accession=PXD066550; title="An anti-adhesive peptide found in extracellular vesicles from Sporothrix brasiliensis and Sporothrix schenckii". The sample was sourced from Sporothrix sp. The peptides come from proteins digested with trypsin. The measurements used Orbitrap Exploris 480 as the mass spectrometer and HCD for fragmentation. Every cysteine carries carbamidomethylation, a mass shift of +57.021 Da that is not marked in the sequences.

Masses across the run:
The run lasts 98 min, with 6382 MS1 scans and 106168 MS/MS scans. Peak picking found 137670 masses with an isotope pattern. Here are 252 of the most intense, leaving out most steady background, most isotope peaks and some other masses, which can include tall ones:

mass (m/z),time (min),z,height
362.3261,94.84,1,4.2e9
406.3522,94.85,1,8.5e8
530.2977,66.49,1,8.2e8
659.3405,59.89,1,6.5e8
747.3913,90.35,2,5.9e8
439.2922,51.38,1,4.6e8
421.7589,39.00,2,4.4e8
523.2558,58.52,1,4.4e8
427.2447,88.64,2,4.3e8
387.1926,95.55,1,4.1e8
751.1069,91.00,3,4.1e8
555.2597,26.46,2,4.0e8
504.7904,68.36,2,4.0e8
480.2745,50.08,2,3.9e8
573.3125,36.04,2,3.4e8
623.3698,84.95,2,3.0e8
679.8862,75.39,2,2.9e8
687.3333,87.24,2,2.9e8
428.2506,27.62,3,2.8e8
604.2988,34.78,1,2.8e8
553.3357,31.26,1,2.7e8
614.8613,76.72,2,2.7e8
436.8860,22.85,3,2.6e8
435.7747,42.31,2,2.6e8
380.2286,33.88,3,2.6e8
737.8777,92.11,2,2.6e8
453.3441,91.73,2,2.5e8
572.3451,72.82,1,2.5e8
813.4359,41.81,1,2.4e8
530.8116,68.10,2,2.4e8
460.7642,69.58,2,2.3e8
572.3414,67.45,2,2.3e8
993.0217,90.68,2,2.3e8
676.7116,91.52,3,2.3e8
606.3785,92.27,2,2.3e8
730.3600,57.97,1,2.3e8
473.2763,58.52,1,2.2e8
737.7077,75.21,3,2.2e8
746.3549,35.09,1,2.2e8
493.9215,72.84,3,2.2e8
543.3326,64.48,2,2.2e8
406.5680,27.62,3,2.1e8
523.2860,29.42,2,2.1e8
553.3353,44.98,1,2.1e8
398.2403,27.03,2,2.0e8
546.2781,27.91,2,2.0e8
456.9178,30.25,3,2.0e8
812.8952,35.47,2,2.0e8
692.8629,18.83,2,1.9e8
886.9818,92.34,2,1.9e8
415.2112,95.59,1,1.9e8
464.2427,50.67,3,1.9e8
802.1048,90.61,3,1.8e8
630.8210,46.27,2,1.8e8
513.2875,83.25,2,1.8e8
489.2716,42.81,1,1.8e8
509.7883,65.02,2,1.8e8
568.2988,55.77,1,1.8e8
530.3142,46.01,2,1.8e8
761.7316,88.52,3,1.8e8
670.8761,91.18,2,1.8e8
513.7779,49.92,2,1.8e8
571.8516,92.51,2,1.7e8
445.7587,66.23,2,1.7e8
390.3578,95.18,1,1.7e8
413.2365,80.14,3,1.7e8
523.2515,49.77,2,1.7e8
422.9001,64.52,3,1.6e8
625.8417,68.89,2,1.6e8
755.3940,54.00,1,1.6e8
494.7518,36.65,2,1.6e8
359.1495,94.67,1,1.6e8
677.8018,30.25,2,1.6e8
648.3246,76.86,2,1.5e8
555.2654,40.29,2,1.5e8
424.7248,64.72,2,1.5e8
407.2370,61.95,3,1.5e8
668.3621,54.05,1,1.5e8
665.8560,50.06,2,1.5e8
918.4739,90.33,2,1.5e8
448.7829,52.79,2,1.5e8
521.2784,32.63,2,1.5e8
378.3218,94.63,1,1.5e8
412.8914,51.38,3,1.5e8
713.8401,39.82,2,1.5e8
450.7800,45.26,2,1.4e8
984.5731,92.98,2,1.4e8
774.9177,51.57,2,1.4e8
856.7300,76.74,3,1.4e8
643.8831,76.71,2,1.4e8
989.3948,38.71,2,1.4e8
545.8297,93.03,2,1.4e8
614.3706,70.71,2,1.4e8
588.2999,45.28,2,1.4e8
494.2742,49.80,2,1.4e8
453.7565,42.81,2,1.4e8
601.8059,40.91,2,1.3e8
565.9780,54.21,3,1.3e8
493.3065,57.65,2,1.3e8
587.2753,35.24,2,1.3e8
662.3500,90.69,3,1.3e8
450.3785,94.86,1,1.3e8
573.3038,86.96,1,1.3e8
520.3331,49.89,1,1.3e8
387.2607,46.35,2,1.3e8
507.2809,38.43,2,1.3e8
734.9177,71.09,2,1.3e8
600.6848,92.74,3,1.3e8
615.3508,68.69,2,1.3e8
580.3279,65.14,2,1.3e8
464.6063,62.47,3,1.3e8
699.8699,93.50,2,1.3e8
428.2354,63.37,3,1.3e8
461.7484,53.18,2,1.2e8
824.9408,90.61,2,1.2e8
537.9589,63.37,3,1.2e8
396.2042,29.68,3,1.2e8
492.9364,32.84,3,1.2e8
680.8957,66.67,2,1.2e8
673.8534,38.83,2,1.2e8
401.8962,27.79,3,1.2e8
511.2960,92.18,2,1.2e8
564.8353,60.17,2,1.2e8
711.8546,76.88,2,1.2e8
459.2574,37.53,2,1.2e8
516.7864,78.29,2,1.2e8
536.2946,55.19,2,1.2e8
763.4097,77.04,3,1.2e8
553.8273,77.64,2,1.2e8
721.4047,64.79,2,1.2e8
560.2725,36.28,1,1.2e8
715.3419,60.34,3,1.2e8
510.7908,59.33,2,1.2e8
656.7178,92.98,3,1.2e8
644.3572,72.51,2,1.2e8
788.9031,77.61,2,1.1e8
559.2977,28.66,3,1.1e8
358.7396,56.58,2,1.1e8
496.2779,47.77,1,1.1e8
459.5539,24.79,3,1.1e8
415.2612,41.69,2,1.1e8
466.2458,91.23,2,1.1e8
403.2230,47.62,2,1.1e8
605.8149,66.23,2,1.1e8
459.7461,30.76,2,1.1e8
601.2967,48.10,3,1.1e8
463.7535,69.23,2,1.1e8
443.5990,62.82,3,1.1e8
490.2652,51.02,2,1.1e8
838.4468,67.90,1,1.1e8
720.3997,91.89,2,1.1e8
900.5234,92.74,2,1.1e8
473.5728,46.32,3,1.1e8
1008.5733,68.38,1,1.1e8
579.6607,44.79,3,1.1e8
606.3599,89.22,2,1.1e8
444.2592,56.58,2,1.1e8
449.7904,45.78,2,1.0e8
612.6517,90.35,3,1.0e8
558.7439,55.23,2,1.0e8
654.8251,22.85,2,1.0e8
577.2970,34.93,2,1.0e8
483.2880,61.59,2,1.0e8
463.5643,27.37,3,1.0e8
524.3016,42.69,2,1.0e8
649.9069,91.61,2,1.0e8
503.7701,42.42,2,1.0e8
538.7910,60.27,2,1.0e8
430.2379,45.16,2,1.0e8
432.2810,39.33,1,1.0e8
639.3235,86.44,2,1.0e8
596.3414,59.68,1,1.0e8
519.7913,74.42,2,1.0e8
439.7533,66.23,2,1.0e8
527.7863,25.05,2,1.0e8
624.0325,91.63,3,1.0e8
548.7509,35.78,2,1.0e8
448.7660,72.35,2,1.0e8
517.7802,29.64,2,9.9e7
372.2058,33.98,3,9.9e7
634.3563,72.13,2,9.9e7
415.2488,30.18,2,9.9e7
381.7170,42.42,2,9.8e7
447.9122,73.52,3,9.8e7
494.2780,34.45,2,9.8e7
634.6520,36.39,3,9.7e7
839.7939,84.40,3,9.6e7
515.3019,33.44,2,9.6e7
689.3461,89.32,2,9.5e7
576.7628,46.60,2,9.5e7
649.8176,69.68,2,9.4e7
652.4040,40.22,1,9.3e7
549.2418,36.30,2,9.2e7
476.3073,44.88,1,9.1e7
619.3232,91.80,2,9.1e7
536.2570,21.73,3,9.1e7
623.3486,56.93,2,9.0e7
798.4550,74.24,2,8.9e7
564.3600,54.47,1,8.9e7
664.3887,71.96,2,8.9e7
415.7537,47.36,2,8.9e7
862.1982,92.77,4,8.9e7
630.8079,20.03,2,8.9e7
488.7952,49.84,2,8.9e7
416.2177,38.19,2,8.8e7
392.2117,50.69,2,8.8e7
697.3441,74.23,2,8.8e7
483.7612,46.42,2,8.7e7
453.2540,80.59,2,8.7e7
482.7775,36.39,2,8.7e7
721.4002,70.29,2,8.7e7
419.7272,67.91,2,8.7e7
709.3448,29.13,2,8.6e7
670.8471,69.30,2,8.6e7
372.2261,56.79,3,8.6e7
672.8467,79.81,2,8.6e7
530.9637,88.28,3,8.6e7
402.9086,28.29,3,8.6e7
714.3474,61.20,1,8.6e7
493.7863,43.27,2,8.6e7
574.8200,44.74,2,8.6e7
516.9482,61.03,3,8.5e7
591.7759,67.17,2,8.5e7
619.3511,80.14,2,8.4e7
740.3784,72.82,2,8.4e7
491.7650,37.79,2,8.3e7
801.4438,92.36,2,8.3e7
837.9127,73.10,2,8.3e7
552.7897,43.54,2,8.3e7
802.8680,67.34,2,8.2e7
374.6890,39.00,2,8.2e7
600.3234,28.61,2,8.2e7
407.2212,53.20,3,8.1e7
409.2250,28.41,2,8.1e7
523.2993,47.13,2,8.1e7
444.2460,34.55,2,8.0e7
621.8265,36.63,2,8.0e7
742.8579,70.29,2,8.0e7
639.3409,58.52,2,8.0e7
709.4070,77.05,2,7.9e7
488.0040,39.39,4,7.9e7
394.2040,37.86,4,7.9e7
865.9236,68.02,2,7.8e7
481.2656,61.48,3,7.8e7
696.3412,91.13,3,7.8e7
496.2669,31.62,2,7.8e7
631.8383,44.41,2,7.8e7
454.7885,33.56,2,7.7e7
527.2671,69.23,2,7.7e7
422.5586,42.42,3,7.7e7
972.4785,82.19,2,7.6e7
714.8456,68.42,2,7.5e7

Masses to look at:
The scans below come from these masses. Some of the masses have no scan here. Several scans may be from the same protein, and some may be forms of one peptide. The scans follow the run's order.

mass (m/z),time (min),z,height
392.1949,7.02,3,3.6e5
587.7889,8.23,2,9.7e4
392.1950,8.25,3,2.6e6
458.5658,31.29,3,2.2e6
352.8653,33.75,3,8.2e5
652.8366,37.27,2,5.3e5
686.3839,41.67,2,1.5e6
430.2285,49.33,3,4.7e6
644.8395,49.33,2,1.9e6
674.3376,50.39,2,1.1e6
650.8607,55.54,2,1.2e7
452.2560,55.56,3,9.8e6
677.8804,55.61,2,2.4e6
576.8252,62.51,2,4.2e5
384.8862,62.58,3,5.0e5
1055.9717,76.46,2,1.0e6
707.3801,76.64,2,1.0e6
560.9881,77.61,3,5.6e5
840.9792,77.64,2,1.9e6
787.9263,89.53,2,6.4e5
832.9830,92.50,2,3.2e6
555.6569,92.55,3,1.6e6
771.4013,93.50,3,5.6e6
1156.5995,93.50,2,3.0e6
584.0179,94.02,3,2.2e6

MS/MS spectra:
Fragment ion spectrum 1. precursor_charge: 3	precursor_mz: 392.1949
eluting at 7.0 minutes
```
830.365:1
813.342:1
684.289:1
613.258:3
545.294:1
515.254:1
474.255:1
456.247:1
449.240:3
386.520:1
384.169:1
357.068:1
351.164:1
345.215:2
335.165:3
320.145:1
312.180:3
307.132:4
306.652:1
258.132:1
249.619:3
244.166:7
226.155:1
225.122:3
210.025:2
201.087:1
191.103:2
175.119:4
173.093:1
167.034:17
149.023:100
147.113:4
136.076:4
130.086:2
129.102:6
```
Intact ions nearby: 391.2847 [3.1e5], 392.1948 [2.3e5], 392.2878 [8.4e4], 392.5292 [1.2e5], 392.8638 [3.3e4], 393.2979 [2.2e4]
Peak assignments: 129.102 -> y1-H2O | 130.086 -> y1-NH3 | 147.113 -> y1 | 226.155 -> y2-H2O | 244.166 -> y2 | 249.619 -> b4-NH3²⁺ | 258.132 -> b4²⁺ | 307.132 -> b5-NH3²⁺ | 345.215 -> y3 | 351.164 -> b6²⁺ | 386.520 -> p-NH3³⁺ | 456.247 -> y4-H2O | 474.255 -> y4 | 515.254 -> b4 | 545.294 -> y5 | 613.258 -> b5-NH3 | 684.289 -> b6-NH3 | 813.342 -> b7-NH3 | 830.365 -> b7
Proposed peptides:
1. KRDDDAETPK - 99%

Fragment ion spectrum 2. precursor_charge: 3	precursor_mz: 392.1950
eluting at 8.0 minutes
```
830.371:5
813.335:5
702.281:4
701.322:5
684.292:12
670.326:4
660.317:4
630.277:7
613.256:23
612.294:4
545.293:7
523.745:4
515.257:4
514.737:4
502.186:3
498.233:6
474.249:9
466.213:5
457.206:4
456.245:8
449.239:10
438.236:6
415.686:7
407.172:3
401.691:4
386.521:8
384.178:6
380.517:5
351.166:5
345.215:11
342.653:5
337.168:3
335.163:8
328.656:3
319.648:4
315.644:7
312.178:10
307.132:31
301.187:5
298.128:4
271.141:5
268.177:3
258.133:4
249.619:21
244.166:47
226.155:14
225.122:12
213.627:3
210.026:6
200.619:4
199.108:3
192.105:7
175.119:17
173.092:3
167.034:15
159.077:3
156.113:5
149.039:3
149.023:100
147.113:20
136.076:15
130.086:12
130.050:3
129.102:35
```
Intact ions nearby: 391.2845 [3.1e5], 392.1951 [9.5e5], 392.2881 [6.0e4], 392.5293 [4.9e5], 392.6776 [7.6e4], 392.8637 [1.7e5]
The same precursor as scan 1. Shared peaks include scan 1's b4, b4²⁺, b6²⁺, b7, y1, y2, y3 and y5.
Peak assignments: 129.102 -> y1-H2O | 130.086 -> y1-NH3 | 147.113 -> y1 | 192.105 -> b3-NH3²⁺ | 199.108 -> int. TP | 200.619 -> b3²⁺ | 226.155 -> y2-H2O | 244.166 -> y2 | 249.619 -> b4-NH3²⁺ | 258.133 -> b4²⁺ | 268.177 -> b2-NH3 | 307.132 -> b5-NH3²⁺ | 315.644 -> b5²⁺ | 342.653 -> b6-NH3²⁺ | 345.215 -> y3 | 351.166 -> b6²⁺ | 386.521 -> p-NH3³⁺ | 407.172 -> b7-NH3²⁺ | 415.686 -> b7²⁺ | 456.245 -> y4-H2O | 457.206 -> b8-H2O²⁺ | 466.213 -> b8²⁺ | 498.233 -> b4-NH3 | 502.186 -> int. RDDD | 514.737 -> b9²⁺ | 515.257 -> b4 | 523.745 -> y9²⁺ | 545.293 -> y5 | 613.256 -> b5-NH3 | 630.277 -> b5 | 660.317 -> y6 | 684.292 -> b6-NH3 | 701.322 -> b6 | 813.335 -> b7-NH3 | 830.371 -> b7
Proposed peptides:
1. KRDDDAETPK - 99%

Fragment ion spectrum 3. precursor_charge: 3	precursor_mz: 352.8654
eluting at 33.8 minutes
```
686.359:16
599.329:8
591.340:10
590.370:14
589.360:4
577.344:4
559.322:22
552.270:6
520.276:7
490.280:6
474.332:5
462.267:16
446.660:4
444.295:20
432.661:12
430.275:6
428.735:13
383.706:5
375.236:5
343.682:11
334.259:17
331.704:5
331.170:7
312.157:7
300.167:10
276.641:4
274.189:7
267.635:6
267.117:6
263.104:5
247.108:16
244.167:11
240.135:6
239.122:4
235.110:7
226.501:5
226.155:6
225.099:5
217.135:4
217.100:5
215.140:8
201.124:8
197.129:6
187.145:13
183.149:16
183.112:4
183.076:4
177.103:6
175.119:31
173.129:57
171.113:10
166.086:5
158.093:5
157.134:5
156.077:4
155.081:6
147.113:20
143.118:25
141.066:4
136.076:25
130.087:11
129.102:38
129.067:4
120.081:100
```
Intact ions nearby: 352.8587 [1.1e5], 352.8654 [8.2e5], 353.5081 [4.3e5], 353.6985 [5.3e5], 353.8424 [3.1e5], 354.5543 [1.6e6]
Peak assignments: 158.093 -> y1-NH3 | 173.129 -> a2 | 175.119 -> y1 | 183.112 -> b2-H2O | 201.124 -> b2 | 240.135 -> b3-H2O | 300.167 -> y5²⁺ | 343.682 -> y6²⁺ | 375.236 -> y3 | 428.735 -> y8²⁺ | 462.267 -> y4 | 599.329 -> y5 | 686.359 -> y6
Proposed peptides:
1. SLGLSHSLSR - 99%

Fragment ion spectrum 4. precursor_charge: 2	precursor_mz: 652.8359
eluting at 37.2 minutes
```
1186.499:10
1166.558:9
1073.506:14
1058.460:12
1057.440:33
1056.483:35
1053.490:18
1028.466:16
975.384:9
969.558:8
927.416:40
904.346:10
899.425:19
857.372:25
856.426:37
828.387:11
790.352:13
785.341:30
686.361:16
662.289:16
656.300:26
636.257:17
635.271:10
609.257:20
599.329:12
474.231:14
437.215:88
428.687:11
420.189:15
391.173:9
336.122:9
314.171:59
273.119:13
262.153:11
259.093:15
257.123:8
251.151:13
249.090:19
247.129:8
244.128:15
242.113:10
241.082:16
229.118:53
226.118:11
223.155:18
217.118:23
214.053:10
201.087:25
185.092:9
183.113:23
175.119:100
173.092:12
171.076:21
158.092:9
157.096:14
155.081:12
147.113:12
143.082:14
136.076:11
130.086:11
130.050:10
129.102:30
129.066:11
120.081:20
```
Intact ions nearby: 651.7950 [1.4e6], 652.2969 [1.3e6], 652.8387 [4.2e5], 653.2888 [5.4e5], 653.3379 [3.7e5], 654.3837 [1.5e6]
Against scan 3, this peptide measures about 248.08 Da heavier. Recurring here: scan 3's y1, y5 and y6.
Peak assignments: 158.092 -> y1-NH3 | 175.119 -> y1 | 185.092 -> b2-CH4SO | 249.090 -> b2 | 262.153 -> y2 | 336.122 -> b3 | 599.329 -> y5 | 686.361 -> y6 | 969.558 -> y9
Proposed peptides:
1. TM[Oxidation]SLGLSHSLSR - 90%

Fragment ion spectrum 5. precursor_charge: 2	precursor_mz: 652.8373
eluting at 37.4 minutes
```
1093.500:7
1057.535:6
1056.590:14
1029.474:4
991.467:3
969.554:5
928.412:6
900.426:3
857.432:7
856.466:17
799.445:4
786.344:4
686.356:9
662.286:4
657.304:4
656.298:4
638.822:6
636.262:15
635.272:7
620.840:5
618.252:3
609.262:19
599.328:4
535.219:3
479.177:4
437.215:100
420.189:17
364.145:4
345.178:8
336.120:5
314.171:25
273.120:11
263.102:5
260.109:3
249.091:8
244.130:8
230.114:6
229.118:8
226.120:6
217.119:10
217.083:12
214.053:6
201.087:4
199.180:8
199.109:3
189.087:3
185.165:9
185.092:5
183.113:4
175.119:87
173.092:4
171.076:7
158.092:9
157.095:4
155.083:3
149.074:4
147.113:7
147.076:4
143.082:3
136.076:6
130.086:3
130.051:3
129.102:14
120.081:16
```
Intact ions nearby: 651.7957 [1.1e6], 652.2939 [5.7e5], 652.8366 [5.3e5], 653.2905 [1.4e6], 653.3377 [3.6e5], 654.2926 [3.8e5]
The same precursor as scan 4 and at about the same time. Recurring here: scan 4's b2, b3, y1, y5, y6 and y9.
Peak assignments: 158.092 -> y1-NH3 | 175.119 -> y1 | 185.092 -> b2-CH4SO | 249.091 -> b2 | 336.120 -> b3 | 599.328 -> y5 | 620.840 -> p-CH4SO²⁺ | 686.356 -> y6 | 799.445 -> y7 | 856.466 -> y8 | 969.554 -> y9 | 1056.590 -> y10
Proposed peptides:
1. TM[Oxidation]SLGLSHSLSR - 99%

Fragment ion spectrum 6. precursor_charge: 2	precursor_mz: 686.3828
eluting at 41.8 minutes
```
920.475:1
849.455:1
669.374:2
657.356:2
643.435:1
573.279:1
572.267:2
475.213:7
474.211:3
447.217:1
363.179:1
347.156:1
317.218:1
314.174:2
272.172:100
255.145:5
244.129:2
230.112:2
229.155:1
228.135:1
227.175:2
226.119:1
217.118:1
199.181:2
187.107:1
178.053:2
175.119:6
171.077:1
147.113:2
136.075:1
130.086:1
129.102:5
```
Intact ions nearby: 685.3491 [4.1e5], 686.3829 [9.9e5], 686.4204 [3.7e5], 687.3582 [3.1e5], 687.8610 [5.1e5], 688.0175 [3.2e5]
Peak assignments: 129.102 -> y1-H2O | 130.086 -> y1-NH3 | 147.113 -> y1 | 199.181 -> a2 | 227.175 -> b2 | 849.455 -> y8 | 920.475 -> y9
Proposed peptides:
1. LISHAGSLM[Oxidation]NLAK with an M+1 precursor - 70%
2. LDANRVEKEGLK - 10%
More than one peptide fits the precursor and some of the fragments.

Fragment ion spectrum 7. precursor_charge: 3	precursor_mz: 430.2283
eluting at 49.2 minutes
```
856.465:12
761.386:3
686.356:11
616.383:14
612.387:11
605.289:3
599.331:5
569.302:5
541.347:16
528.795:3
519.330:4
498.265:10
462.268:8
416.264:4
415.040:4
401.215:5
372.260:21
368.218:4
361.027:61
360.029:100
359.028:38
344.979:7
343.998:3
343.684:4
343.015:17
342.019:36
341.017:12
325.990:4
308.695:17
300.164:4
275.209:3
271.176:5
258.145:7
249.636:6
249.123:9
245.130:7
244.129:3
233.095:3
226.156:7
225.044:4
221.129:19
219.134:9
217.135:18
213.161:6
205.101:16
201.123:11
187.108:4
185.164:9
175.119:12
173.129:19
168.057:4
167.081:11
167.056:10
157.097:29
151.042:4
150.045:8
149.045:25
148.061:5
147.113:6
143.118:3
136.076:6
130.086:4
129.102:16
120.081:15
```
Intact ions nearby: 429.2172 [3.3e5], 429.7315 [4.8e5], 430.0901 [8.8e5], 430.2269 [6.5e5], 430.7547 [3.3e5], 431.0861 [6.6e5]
Relative to scan 4, this peptide measures about 15.99 Da lighter. Shared peaks include that scan's y1, y5 and y6. Moved by the same mass: scan 4's b2 to 233.095.
Peak assignments: 175.119 -> y1 | 205.101 -> a2 | 233.095 -> b2 | 300.164 -> y5²⁺ | 343.684 -> y6²⁺ | 462.268 -> y4 | 528.795 -> y10²⁺ | 599.331 -> y5 | 686.356 -> y6 | 856.465 -> y8
Proposed peptides:
1. TMSLGLSHSLSR - 90%

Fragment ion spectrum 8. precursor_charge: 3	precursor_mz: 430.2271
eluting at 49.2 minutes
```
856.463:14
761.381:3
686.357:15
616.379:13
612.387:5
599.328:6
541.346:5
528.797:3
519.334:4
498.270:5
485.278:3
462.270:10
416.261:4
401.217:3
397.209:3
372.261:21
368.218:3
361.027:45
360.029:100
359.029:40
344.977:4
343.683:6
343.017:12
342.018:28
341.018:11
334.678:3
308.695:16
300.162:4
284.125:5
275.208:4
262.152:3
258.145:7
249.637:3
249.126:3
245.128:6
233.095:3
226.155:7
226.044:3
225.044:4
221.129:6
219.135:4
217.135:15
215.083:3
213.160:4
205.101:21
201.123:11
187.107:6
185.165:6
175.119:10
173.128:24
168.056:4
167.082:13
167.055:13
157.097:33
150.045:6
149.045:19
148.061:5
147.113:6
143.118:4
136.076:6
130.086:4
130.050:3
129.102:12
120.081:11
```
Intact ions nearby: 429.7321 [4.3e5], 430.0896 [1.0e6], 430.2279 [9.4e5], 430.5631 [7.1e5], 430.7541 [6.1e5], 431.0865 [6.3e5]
The same precursor as scan 7 and at about the same time. The peaks in common include that scan's y1, y4, y5, y5²⁺, y6, y6²⁺, y8 and y10²⁺.
Peak assignments: 175.119 -> y1 | 205.101 -> a2 | 215.083 -> b2-H2O | 233.095 -> b2 | 245.128 -> y2-NH3 | 262.152 -> y2 | 300.162 -> y5²⁺ | 334.678 -> y6-H2O²⁺ | 343.683 -> y6²⁺ | 462.270 -> y4 | 485.278 -> y9²⁺ | 528.797 -> y10²⁺ | 599.328 -> y5 | 686.357 -> y6 | 856.463 -> y8
Proposed peptides:
1. TMSLGLSHSLSR - 99%

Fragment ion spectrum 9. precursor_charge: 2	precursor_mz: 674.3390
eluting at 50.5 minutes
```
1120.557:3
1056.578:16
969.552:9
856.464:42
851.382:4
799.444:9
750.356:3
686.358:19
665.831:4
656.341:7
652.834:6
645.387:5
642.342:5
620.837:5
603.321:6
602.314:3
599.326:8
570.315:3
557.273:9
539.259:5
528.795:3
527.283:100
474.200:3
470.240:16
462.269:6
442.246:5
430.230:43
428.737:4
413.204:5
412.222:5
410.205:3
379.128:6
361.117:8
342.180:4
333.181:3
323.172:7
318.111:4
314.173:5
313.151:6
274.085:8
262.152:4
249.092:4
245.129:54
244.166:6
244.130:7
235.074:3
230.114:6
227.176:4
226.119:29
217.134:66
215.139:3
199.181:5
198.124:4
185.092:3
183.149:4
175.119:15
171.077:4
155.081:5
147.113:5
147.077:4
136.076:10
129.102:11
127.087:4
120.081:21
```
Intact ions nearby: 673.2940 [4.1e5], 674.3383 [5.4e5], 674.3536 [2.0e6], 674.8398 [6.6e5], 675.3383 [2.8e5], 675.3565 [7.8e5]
Against scan 5, the neutral mass is about 43.00 Da heavier. Shared peaks include that scan's y1, y5, y6, y7, y8, y9 and y10. Moved by the same mass: scan 5's b3 to 379.128.
Peak assignments: 175.119 -> y1 | 245.129 -> y2-NH3 | 262.152 -> y2 | 274.085 -> b2-H2O | 361.117 -> b3-H2O | 379.128 -> b3 | 428.737 -> y8²⁺ | 462.269 -> y4 | 474.200 -> b4-H2O | 528.795 -> y10²⁺ | 570.315 -> y11-CH4SO²⁺ | 599.326 -> y5 | 602.314 -> y11²⁺ | 642.342 -> p-CH4SO²⁺ | 665.831 -> p-NH3²⁺ | 686.358 -> y6 | 799.444 -> y7 | 856.464 -> y8 | 969.552 -> y9 | 1056.578 -> y10
Proposed peptides:
1. [Carbamyl]-TM[Oxidation]SLGLSHSLSR - 90%

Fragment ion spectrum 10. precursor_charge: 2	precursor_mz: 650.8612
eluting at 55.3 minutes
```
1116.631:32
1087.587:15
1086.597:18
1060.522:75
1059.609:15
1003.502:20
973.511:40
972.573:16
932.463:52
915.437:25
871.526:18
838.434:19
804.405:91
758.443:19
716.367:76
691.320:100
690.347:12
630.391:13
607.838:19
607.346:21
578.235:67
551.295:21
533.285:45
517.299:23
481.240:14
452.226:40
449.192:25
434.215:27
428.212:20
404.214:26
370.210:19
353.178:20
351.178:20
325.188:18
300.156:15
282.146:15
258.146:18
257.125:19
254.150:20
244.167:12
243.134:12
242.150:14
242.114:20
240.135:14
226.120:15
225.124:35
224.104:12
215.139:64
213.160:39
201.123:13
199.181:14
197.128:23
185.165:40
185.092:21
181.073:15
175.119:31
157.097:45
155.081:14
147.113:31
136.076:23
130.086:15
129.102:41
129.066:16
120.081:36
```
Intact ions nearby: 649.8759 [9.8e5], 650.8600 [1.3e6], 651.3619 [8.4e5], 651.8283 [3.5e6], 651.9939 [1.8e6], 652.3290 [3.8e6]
Peak assignments: 129.102 -> y1-H2O | 130.086 -> y1-NH3 | 147.113 -> y1 | 157.097 -> a2 | 185.092 -> b2 | 224.104 -> b3-H2O | 242.114 -> b3 | 258.146 -> y2-H2O | 404.214 -> y4 | 517.299 -> y5 | 607.346 -> y12²⁺ | 758.443 -> y7 | 871.526 -> y8 | 972.573 -> y9 | 1059.609 -> y10 | 1116.631 -> y11
Proposed peptides:
1. SPGSTIQILGAEK - 99%
Further peaks fit a co-eluting peptide: ELGAQLIENCR (2+), giving 175.119 -> y1 | 243.134 -> b2 | 300.156 -> b3 | 449.192 -> y3 | 578.235 -> y4 | 691.320 -> y5 | 804.405 -> y6 | 932.463 -> y7 | 1003.502 -> y8 | 1060.522 -> y9

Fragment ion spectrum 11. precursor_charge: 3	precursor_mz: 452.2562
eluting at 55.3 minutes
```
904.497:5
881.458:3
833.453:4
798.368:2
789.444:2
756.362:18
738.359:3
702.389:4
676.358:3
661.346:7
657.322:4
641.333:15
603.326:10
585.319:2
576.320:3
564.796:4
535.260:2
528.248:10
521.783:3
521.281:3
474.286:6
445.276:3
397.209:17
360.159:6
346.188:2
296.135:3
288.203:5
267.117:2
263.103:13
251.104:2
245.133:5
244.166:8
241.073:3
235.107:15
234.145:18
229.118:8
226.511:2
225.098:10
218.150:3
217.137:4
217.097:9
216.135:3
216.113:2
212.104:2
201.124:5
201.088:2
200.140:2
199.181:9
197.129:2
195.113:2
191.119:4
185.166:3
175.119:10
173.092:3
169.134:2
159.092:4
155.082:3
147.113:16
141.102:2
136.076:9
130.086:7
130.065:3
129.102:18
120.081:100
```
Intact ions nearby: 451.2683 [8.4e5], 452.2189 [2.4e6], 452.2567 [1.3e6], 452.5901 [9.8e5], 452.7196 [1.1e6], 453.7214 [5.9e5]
Peak assignments: 129.102 -> y1-H2O | 130.086 -> y1-NH3 | 147.113 -> y1 | 199.181 -> a2 | 200.140 -> y2-H2O | 201.124 -> y2-NH3 | 218.150 -> y2 | 445.276 -> y4 | 521.281 -> y10²⁺ | 521.783 -> y10²⁺+i | 564.796 -> y11²⁺ | 576.320 -> y5 | 833.453 -> y8 | 904.497 -> y9
Proposed peptides:
1. LISHAGSLMNLAK - 90%
Further peaks fit a co-eluting peptide: FDLMYSK (2+), giving 234.145 -> y2 | 263.103 -> b2 | 397.209 -> y3 | 528.248 -> y4 | 641.333 -> y5 | 756.362 -> y6

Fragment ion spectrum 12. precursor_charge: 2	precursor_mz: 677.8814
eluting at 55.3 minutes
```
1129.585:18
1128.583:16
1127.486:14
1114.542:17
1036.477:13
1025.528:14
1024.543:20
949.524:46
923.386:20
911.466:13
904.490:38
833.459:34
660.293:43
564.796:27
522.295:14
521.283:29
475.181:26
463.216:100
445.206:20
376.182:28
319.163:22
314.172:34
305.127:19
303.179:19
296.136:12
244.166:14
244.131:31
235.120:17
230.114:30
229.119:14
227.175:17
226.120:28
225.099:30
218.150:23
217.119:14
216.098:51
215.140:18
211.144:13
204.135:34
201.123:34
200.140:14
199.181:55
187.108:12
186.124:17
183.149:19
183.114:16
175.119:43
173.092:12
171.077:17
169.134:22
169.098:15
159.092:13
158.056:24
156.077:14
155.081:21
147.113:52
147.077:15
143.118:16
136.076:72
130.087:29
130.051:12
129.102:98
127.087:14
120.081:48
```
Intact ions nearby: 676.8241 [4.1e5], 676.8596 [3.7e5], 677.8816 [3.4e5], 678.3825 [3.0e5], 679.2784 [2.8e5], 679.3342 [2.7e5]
Same neutral mass as scan 11, in a different charge state and at about the same time. The peaks in common include that scan's y1, y2, y8, y9, y10²⁺ and y11²⁺.
Peak assignments: 129.102 -> y1-H2O | 130.087 -> y1-NH3 | 147.113 -> y1 | 199.181 -> a2 | 200.140 -> y2-H2O | 201.123 -> y2-NH3 | 216.098 -> int. AGS | 218.150 -> y2 | 227.175 -> b2 | 296.136 -> int. SHA | 521.283 -> y10²⁺ | 564.796 -> y11²⁺ | 833.459 -> y8 | 904.490 -> y9 | 1128.583 -> y11 | 1129.585 -> y11+i
Proposed peptides:
1. LISHAGSLMNLAK - 99%

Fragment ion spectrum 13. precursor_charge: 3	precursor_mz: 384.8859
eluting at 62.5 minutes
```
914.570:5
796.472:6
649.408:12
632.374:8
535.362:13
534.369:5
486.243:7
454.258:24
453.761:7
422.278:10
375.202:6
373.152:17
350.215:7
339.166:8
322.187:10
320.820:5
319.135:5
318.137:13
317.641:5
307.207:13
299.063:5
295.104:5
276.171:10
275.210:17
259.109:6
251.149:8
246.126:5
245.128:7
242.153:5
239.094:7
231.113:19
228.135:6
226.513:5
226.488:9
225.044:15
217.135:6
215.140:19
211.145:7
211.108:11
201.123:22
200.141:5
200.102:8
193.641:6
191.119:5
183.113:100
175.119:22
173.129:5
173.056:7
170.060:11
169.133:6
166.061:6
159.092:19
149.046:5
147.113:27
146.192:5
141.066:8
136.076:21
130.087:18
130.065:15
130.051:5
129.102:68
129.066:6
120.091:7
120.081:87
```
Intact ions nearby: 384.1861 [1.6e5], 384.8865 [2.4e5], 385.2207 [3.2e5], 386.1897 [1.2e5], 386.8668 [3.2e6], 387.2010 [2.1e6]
Peak assignments: 120.081 -> Imm-F | 129.102 -> y1-H2O | 130.087 -> y1-NH3 | 147.113 -> y1 | 201.123 -> a2 | 211.108 -> b2-H2O | 275.210 -> y2 | 339.166 -> b3-H2O | 375.202 -> int. VQF | 422.278 -> y3 | 454.258 -> y7-NH3²⁺ | 486.243 -> b4-H2O | 535.362 -> y4 | 632.374 -> y5-NH3 | 649.408 -> y5 | 796.472 -> y6
Proposed peptides:
1. EVQFNLFKK - 99%

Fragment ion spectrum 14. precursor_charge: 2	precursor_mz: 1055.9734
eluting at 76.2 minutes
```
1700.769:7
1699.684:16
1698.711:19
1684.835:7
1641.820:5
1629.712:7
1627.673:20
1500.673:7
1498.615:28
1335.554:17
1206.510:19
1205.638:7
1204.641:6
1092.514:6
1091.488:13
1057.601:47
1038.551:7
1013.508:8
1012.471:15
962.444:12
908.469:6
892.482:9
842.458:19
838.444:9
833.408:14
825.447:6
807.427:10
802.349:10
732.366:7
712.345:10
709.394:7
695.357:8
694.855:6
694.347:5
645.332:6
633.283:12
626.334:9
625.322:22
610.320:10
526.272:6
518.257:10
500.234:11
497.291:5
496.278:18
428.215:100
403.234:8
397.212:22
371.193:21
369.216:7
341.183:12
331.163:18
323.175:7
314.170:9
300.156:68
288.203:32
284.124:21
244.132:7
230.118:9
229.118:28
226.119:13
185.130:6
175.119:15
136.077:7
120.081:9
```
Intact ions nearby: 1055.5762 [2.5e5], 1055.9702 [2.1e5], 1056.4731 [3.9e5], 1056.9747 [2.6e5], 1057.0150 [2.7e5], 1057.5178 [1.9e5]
Peak assignments: 136.077 -> Imm-Y | 175.119 -> y1 | 229.118 -> b2 | 288.203 -> y2 | 300.156 -> b3 | 314.170 -> int. LAE | 371.193 -> int. DALA | 403.234 -> y3 | 518.257 -> y4 | 633.283 -> y5 | 833.408 -> y7 | 962.444 -> y8 | 1091.488 -> y9 | 1206.510 -> y10 | 1335.554 -> y11 | 1498.615 -> y12 | 1627.673 -> y13 | 1698.711 -> y14
Proposed peptides:
1. IDALAEYEDEETVDDDIR - 99%

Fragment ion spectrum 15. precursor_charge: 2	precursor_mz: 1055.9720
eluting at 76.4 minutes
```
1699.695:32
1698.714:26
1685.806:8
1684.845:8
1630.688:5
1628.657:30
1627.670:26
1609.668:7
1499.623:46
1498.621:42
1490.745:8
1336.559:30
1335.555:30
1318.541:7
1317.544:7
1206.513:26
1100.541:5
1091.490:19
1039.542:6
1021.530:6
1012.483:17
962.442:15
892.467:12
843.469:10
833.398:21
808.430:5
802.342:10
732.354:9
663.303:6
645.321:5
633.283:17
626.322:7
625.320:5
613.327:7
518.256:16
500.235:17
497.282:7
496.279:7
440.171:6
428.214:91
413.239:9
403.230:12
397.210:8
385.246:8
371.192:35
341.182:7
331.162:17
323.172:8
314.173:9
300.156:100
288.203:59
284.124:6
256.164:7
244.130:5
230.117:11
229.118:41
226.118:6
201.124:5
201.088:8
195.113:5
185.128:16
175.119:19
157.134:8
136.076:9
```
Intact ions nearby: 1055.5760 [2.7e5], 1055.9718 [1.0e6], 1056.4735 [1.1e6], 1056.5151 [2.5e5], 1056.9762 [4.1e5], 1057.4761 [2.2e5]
Same precursor as scan 14 and at about the same time. The peaks in common include scan 14's y5, y7, y8, y9, y10, y11, y12 and y13.
Peak assignments: 136.076 -> Imm-Y | 157.134 -> int. AL-CO | 175.119 -> y1 | 185.128 -> int. AL | 201.088 -> int. AE | 201.124 -> a2 | 229.118 -> b2 | 256.164 -> int. ALA | 288.203 -> y2 | 300.156 -> b3 | 314.173 -> int. LAE | 371.192 -> int. DALA | 385.246 -> a4 | 403.230 -> y3 | 413.239 -> b4 | 518.256 -> y4 | 633.283 -> y5 | 732.354 -> y6 | 833.398 -> y7 | 962.442 -> y8 | 1091.490 -> y9 | 1206.513 -> y10 | 1317.544 -> y11-H2O | 1318.541 -> y11-NH3 | 1335.555 -> y11 | 1336.559 -> y11+i | 1498.621 -> y12 | 1499.623 -> y12+i | 1627.670 -> y13
Proposed peptides:
1. IDALAEYEDEETVDDDIR - 99%

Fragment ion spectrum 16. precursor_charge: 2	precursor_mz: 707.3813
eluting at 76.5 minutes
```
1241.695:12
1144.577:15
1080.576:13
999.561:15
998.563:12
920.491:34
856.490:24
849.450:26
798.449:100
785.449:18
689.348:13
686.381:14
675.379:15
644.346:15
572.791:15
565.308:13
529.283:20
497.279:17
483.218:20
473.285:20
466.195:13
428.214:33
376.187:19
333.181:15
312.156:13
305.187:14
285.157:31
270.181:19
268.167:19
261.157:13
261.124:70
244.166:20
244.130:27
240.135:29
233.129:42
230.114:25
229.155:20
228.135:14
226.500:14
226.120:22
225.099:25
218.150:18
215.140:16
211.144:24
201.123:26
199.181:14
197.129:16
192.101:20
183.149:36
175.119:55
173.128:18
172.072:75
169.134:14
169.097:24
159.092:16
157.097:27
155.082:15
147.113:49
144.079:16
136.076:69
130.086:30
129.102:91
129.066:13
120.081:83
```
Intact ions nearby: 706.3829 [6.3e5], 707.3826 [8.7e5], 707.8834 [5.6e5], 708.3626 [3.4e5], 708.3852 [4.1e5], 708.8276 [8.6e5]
Peak assignments: 129.102 -> a1 | 130.086 -> y1-NH3 | 147.113 -> y1 | 157.097 -> b1 | 201.123 -> y2-NH3 | 218.150 -> y2 | 270.181 -> b2 | 497.279 -> y10-CH4SO²⁺ | 529.283 -> y10²⁺ | 565.308 -> b5 | 572.791 -> y11²⁺ | 675.379 -> p-CH4SO²⁺ | 785.449 -> y8-CH4SO | 849.450 -> y8 | 856.490 -> y9-CH4SO | 920.491 -> y9 | 1080.576 -> y11-CH4SO | 1144.577 -> y11
Proposed peptides:
1. [Carbamyl]-LISHAGSLM[Oxidation]NLAK - 85%

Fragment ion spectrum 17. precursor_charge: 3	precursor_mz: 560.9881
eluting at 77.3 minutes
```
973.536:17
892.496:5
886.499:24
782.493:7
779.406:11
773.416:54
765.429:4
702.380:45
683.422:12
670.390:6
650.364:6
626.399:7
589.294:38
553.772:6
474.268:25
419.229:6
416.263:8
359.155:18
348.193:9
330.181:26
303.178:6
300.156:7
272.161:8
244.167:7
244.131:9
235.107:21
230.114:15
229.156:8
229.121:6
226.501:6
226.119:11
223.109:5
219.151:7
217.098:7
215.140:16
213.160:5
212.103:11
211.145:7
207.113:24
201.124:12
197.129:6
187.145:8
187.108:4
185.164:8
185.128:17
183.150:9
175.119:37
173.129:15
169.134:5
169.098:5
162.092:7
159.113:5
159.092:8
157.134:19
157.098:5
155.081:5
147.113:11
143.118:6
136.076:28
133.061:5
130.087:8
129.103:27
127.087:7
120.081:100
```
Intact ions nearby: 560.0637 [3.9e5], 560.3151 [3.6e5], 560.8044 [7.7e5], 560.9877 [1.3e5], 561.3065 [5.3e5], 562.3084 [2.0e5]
Peak assignments: 157.134 -> a2 | 175.119 -> y1 | 185.128 -> b2 | 303.178 -> y3 | 416.263 -> y4 | 626.399 -> y6 | 683.422 -> y7 | 782.493 -> y8
Proposed peptides:
1. AIAPNM[Oxidation]TAIVGPLIGAR - 90%

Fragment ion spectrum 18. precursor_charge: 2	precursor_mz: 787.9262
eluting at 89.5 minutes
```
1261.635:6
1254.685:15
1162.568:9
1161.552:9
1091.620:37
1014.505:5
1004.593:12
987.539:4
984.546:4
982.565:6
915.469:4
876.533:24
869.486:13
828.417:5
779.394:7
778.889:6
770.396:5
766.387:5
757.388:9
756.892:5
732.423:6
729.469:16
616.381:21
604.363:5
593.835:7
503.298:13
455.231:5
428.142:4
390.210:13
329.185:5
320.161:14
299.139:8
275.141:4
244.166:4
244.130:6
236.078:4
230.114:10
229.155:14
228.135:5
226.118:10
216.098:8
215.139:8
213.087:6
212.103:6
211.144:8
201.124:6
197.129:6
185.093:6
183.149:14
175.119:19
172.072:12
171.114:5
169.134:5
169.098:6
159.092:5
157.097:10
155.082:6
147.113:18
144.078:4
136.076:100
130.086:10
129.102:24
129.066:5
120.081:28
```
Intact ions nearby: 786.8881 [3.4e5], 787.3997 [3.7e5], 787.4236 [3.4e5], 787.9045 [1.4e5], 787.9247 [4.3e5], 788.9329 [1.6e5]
Peak assignments: none made
Proposed peptides: no reliable match

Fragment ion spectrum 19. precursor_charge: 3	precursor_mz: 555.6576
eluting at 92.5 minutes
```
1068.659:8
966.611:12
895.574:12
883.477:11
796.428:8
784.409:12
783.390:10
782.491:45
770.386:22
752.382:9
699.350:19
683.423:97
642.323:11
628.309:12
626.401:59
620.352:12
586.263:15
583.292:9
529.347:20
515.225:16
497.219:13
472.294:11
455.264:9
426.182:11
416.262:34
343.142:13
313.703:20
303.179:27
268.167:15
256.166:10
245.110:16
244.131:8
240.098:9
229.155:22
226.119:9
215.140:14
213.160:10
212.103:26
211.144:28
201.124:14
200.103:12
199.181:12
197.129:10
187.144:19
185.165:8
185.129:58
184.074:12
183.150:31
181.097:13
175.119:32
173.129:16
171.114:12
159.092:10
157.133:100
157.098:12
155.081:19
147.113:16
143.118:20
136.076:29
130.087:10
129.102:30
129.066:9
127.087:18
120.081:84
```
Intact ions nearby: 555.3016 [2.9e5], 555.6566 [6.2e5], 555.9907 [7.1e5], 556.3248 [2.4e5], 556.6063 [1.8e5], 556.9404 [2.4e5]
Compared with scan 17, the neutral mass is about 15.99 Da lighter. Recurring here: scan 17's b2, y1, y3, y4, y6, y7 and y8.
Peak assignments: 127.087 -> int. GP-CO | 129.066 -> int. GA | 129.102 -> int. VG-CO | 143.118 -> int. IG-CO | 155.081 -> int. GP | 157.098 -> int. VG | 157.133 -> a2 | 171.114 -> int. IG | 175.119 -> y1 | 183.150 -> int. PL-CO | 185.129 -> b2 | 185.165 -> int. IV-CO | 211.144 -> int. PL | 212.103 -> int. PN | 213.160 -> int. IV | 256.166 -> b3 | 268.167 -> int. GPL | 303.179 -> y3 | 313.703 -> y6²⁺ | 343.142 -> int. PNM | 416.262 -> y4 | 515.225 -> int. PNMTA | 529.347 -> y5 | 626.401 -> y6 | 628.309 -> int. PNMTAI | 683.423 -> y7 | 699.350 -> b7 | 752.382 -> b8-H2O | 770.386 -> b8 | 782.491 -> y8 | 883.477 -> b9 | 895.574 -> y9 | 966.611 -> y10
Proposed peptides:
1. AIAPNMTAIVGPLIGAR - 99%

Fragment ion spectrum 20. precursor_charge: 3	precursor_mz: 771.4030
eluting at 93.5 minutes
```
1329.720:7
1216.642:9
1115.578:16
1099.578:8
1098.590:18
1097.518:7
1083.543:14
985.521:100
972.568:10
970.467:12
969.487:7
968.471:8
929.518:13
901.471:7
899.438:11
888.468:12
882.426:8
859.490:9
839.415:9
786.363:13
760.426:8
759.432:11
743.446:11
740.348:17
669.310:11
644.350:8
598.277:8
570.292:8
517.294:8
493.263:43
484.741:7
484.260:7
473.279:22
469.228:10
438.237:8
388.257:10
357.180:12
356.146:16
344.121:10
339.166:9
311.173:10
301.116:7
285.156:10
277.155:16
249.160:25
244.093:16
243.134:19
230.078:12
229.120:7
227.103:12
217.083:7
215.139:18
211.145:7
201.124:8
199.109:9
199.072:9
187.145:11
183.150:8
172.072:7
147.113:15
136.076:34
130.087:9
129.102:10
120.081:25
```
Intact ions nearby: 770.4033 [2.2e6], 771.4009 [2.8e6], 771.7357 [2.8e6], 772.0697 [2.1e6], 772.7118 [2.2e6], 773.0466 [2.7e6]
Peak assignments: 129.102 -> y1-H2O | 130.087 -> y1-NH3 | 147.113 -> y1 | 183.150 -> int. LP-CO | 199.072 -> int. TD-H2O | 199.109 -> int. PE-CO | 201.124 -> int. LS | 211.145 -> int. LP | 215.139 -> int. EI-CO | 217.083 -> int. TD | 227.103 -> int. PE | 229.120 -> int. DL | 243.134 -> int. EI | 244.093 -> b2 | 339.166 -> b3-H2O | 356.146 -> int. PEE | 357.180 -> b3 | 388.257 -> y4 | 438.237 -> b4-H2O | 469.228 -> int. LPEE | 484.260 -> y9-H2O²⁺ | 493.263 -> y9²⁺ | 517.294 -> y5 | 570.292 -> b5 | 598.277 -> int. PEEIE | 669.310 -> int. PEEIEA | 759.432 -> y7 | 786.363 -> b7 | 882.426 -> b8-NH3 | 888.468 -> y8 | 899.438 -> b8 | 968.471 -> b9-H2O | 985.521 -> y9 | 1097.518 -> b10-H2O | 1098.590 -> y10
Proposed peptides:
1. ENLVNTDLSEVLPEEIEAAVK - 99%

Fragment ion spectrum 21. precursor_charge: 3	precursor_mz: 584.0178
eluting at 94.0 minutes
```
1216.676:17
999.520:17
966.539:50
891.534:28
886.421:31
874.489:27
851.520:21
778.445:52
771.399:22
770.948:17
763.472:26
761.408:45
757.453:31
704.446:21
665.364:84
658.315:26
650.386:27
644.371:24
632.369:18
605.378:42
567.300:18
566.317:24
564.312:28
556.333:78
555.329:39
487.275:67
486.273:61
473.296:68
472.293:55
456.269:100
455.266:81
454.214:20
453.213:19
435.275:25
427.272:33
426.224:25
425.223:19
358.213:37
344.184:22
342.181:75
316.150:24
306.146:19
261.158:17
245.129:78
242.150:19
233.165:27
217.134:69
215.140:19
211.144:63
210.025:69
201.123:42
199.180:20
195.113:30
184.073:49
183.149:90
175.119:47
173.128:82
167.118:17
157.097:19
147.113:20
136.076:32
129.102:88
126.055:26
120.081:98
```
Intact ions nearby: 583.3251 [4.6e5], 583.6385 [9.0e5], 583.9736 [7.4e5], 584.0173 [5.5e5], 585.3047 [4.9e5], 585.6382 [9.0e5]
Peak assignments: none made
Proposed peptides: none found

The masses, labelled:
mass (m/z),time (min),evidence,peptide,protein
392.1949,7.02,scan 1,KRDDDAETPK,NOP58
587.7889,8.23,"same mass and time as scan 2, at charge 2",KRDDDAETPK,NOP58
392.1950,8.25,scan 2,KRDDDAETPK,NOP58
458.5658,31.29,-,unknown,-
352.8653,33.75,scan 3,SLGLSHSLSR,NOP58
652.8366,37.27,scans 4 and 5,TM[Oxidation]SLGLSHSLSR,NOP58
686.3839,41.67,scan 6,LISHAGSLM[Oxidation]NLAK with an M+1 precursor (uncertain),"NOP58, if the peptide is right"
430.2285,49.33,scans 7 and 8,TMSLGLSHSLSR,NOP58
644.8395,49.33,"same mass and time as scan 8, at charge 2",TMSLGLSHSLSR,NOP58
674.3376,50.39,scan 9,[Carbamyl]-TM[Oxidation]SLGLSHSLSR,NOP58
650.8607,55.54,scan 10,SPGSTIQILGAEK,NOP58
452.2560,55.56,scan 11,LISHAGSLMNLAK,NOP58
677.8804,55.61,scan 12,LISHAGSLMNLAK,NOP58
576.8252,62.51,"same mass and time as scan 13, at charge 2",EVQFNLFKK,NOP58
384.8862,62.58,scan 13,EVQFNLFKK,NOP58
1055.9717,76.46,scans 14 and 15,IDALAEYEDEETVDDDIR,NOP58
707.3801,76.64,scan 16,[Carbamyl]-LISHAGSLM[Oxidation]NLAK,NOP58
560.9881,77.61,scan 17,AIAPNM[Oxidation]TAIVGPLIGAR,NOP58
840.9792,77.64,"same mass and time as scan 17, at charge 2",AIAPNM[Oxidation]TAIVGPLIGAR,NOP58
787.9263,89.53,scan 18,unknown,-
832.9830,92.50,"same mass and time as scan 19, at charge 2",AIAPNMTAIVGPLIGAR,NOP58
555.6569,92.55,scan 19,AIAPNMTAIVGPLIGAR,NOP58
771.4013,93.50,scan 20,ENLVNTDLSEVLPEEIEAAVK,NOP58
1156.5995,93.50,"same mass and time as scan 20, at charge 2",ENLVNTDLSEVLPEEIEAAVK,NOP58
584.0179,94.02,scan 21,unknown,-

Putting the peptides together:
- Scans 1, 2, 3, 4, 5, 7, 8, 9, 10, 11, 12, 13, 14, 15, 16, 17, 19 and 20: 9 peptides of Nucleolar protein 58 (NOP58, A0ABP0AKU7, Sporothrix eucalyptigena). These scans cover residues 43-51, 145-156, 223-243, 289-331, 380-397 and 570-579 of its 588 residues. Scan 6 may belong here too.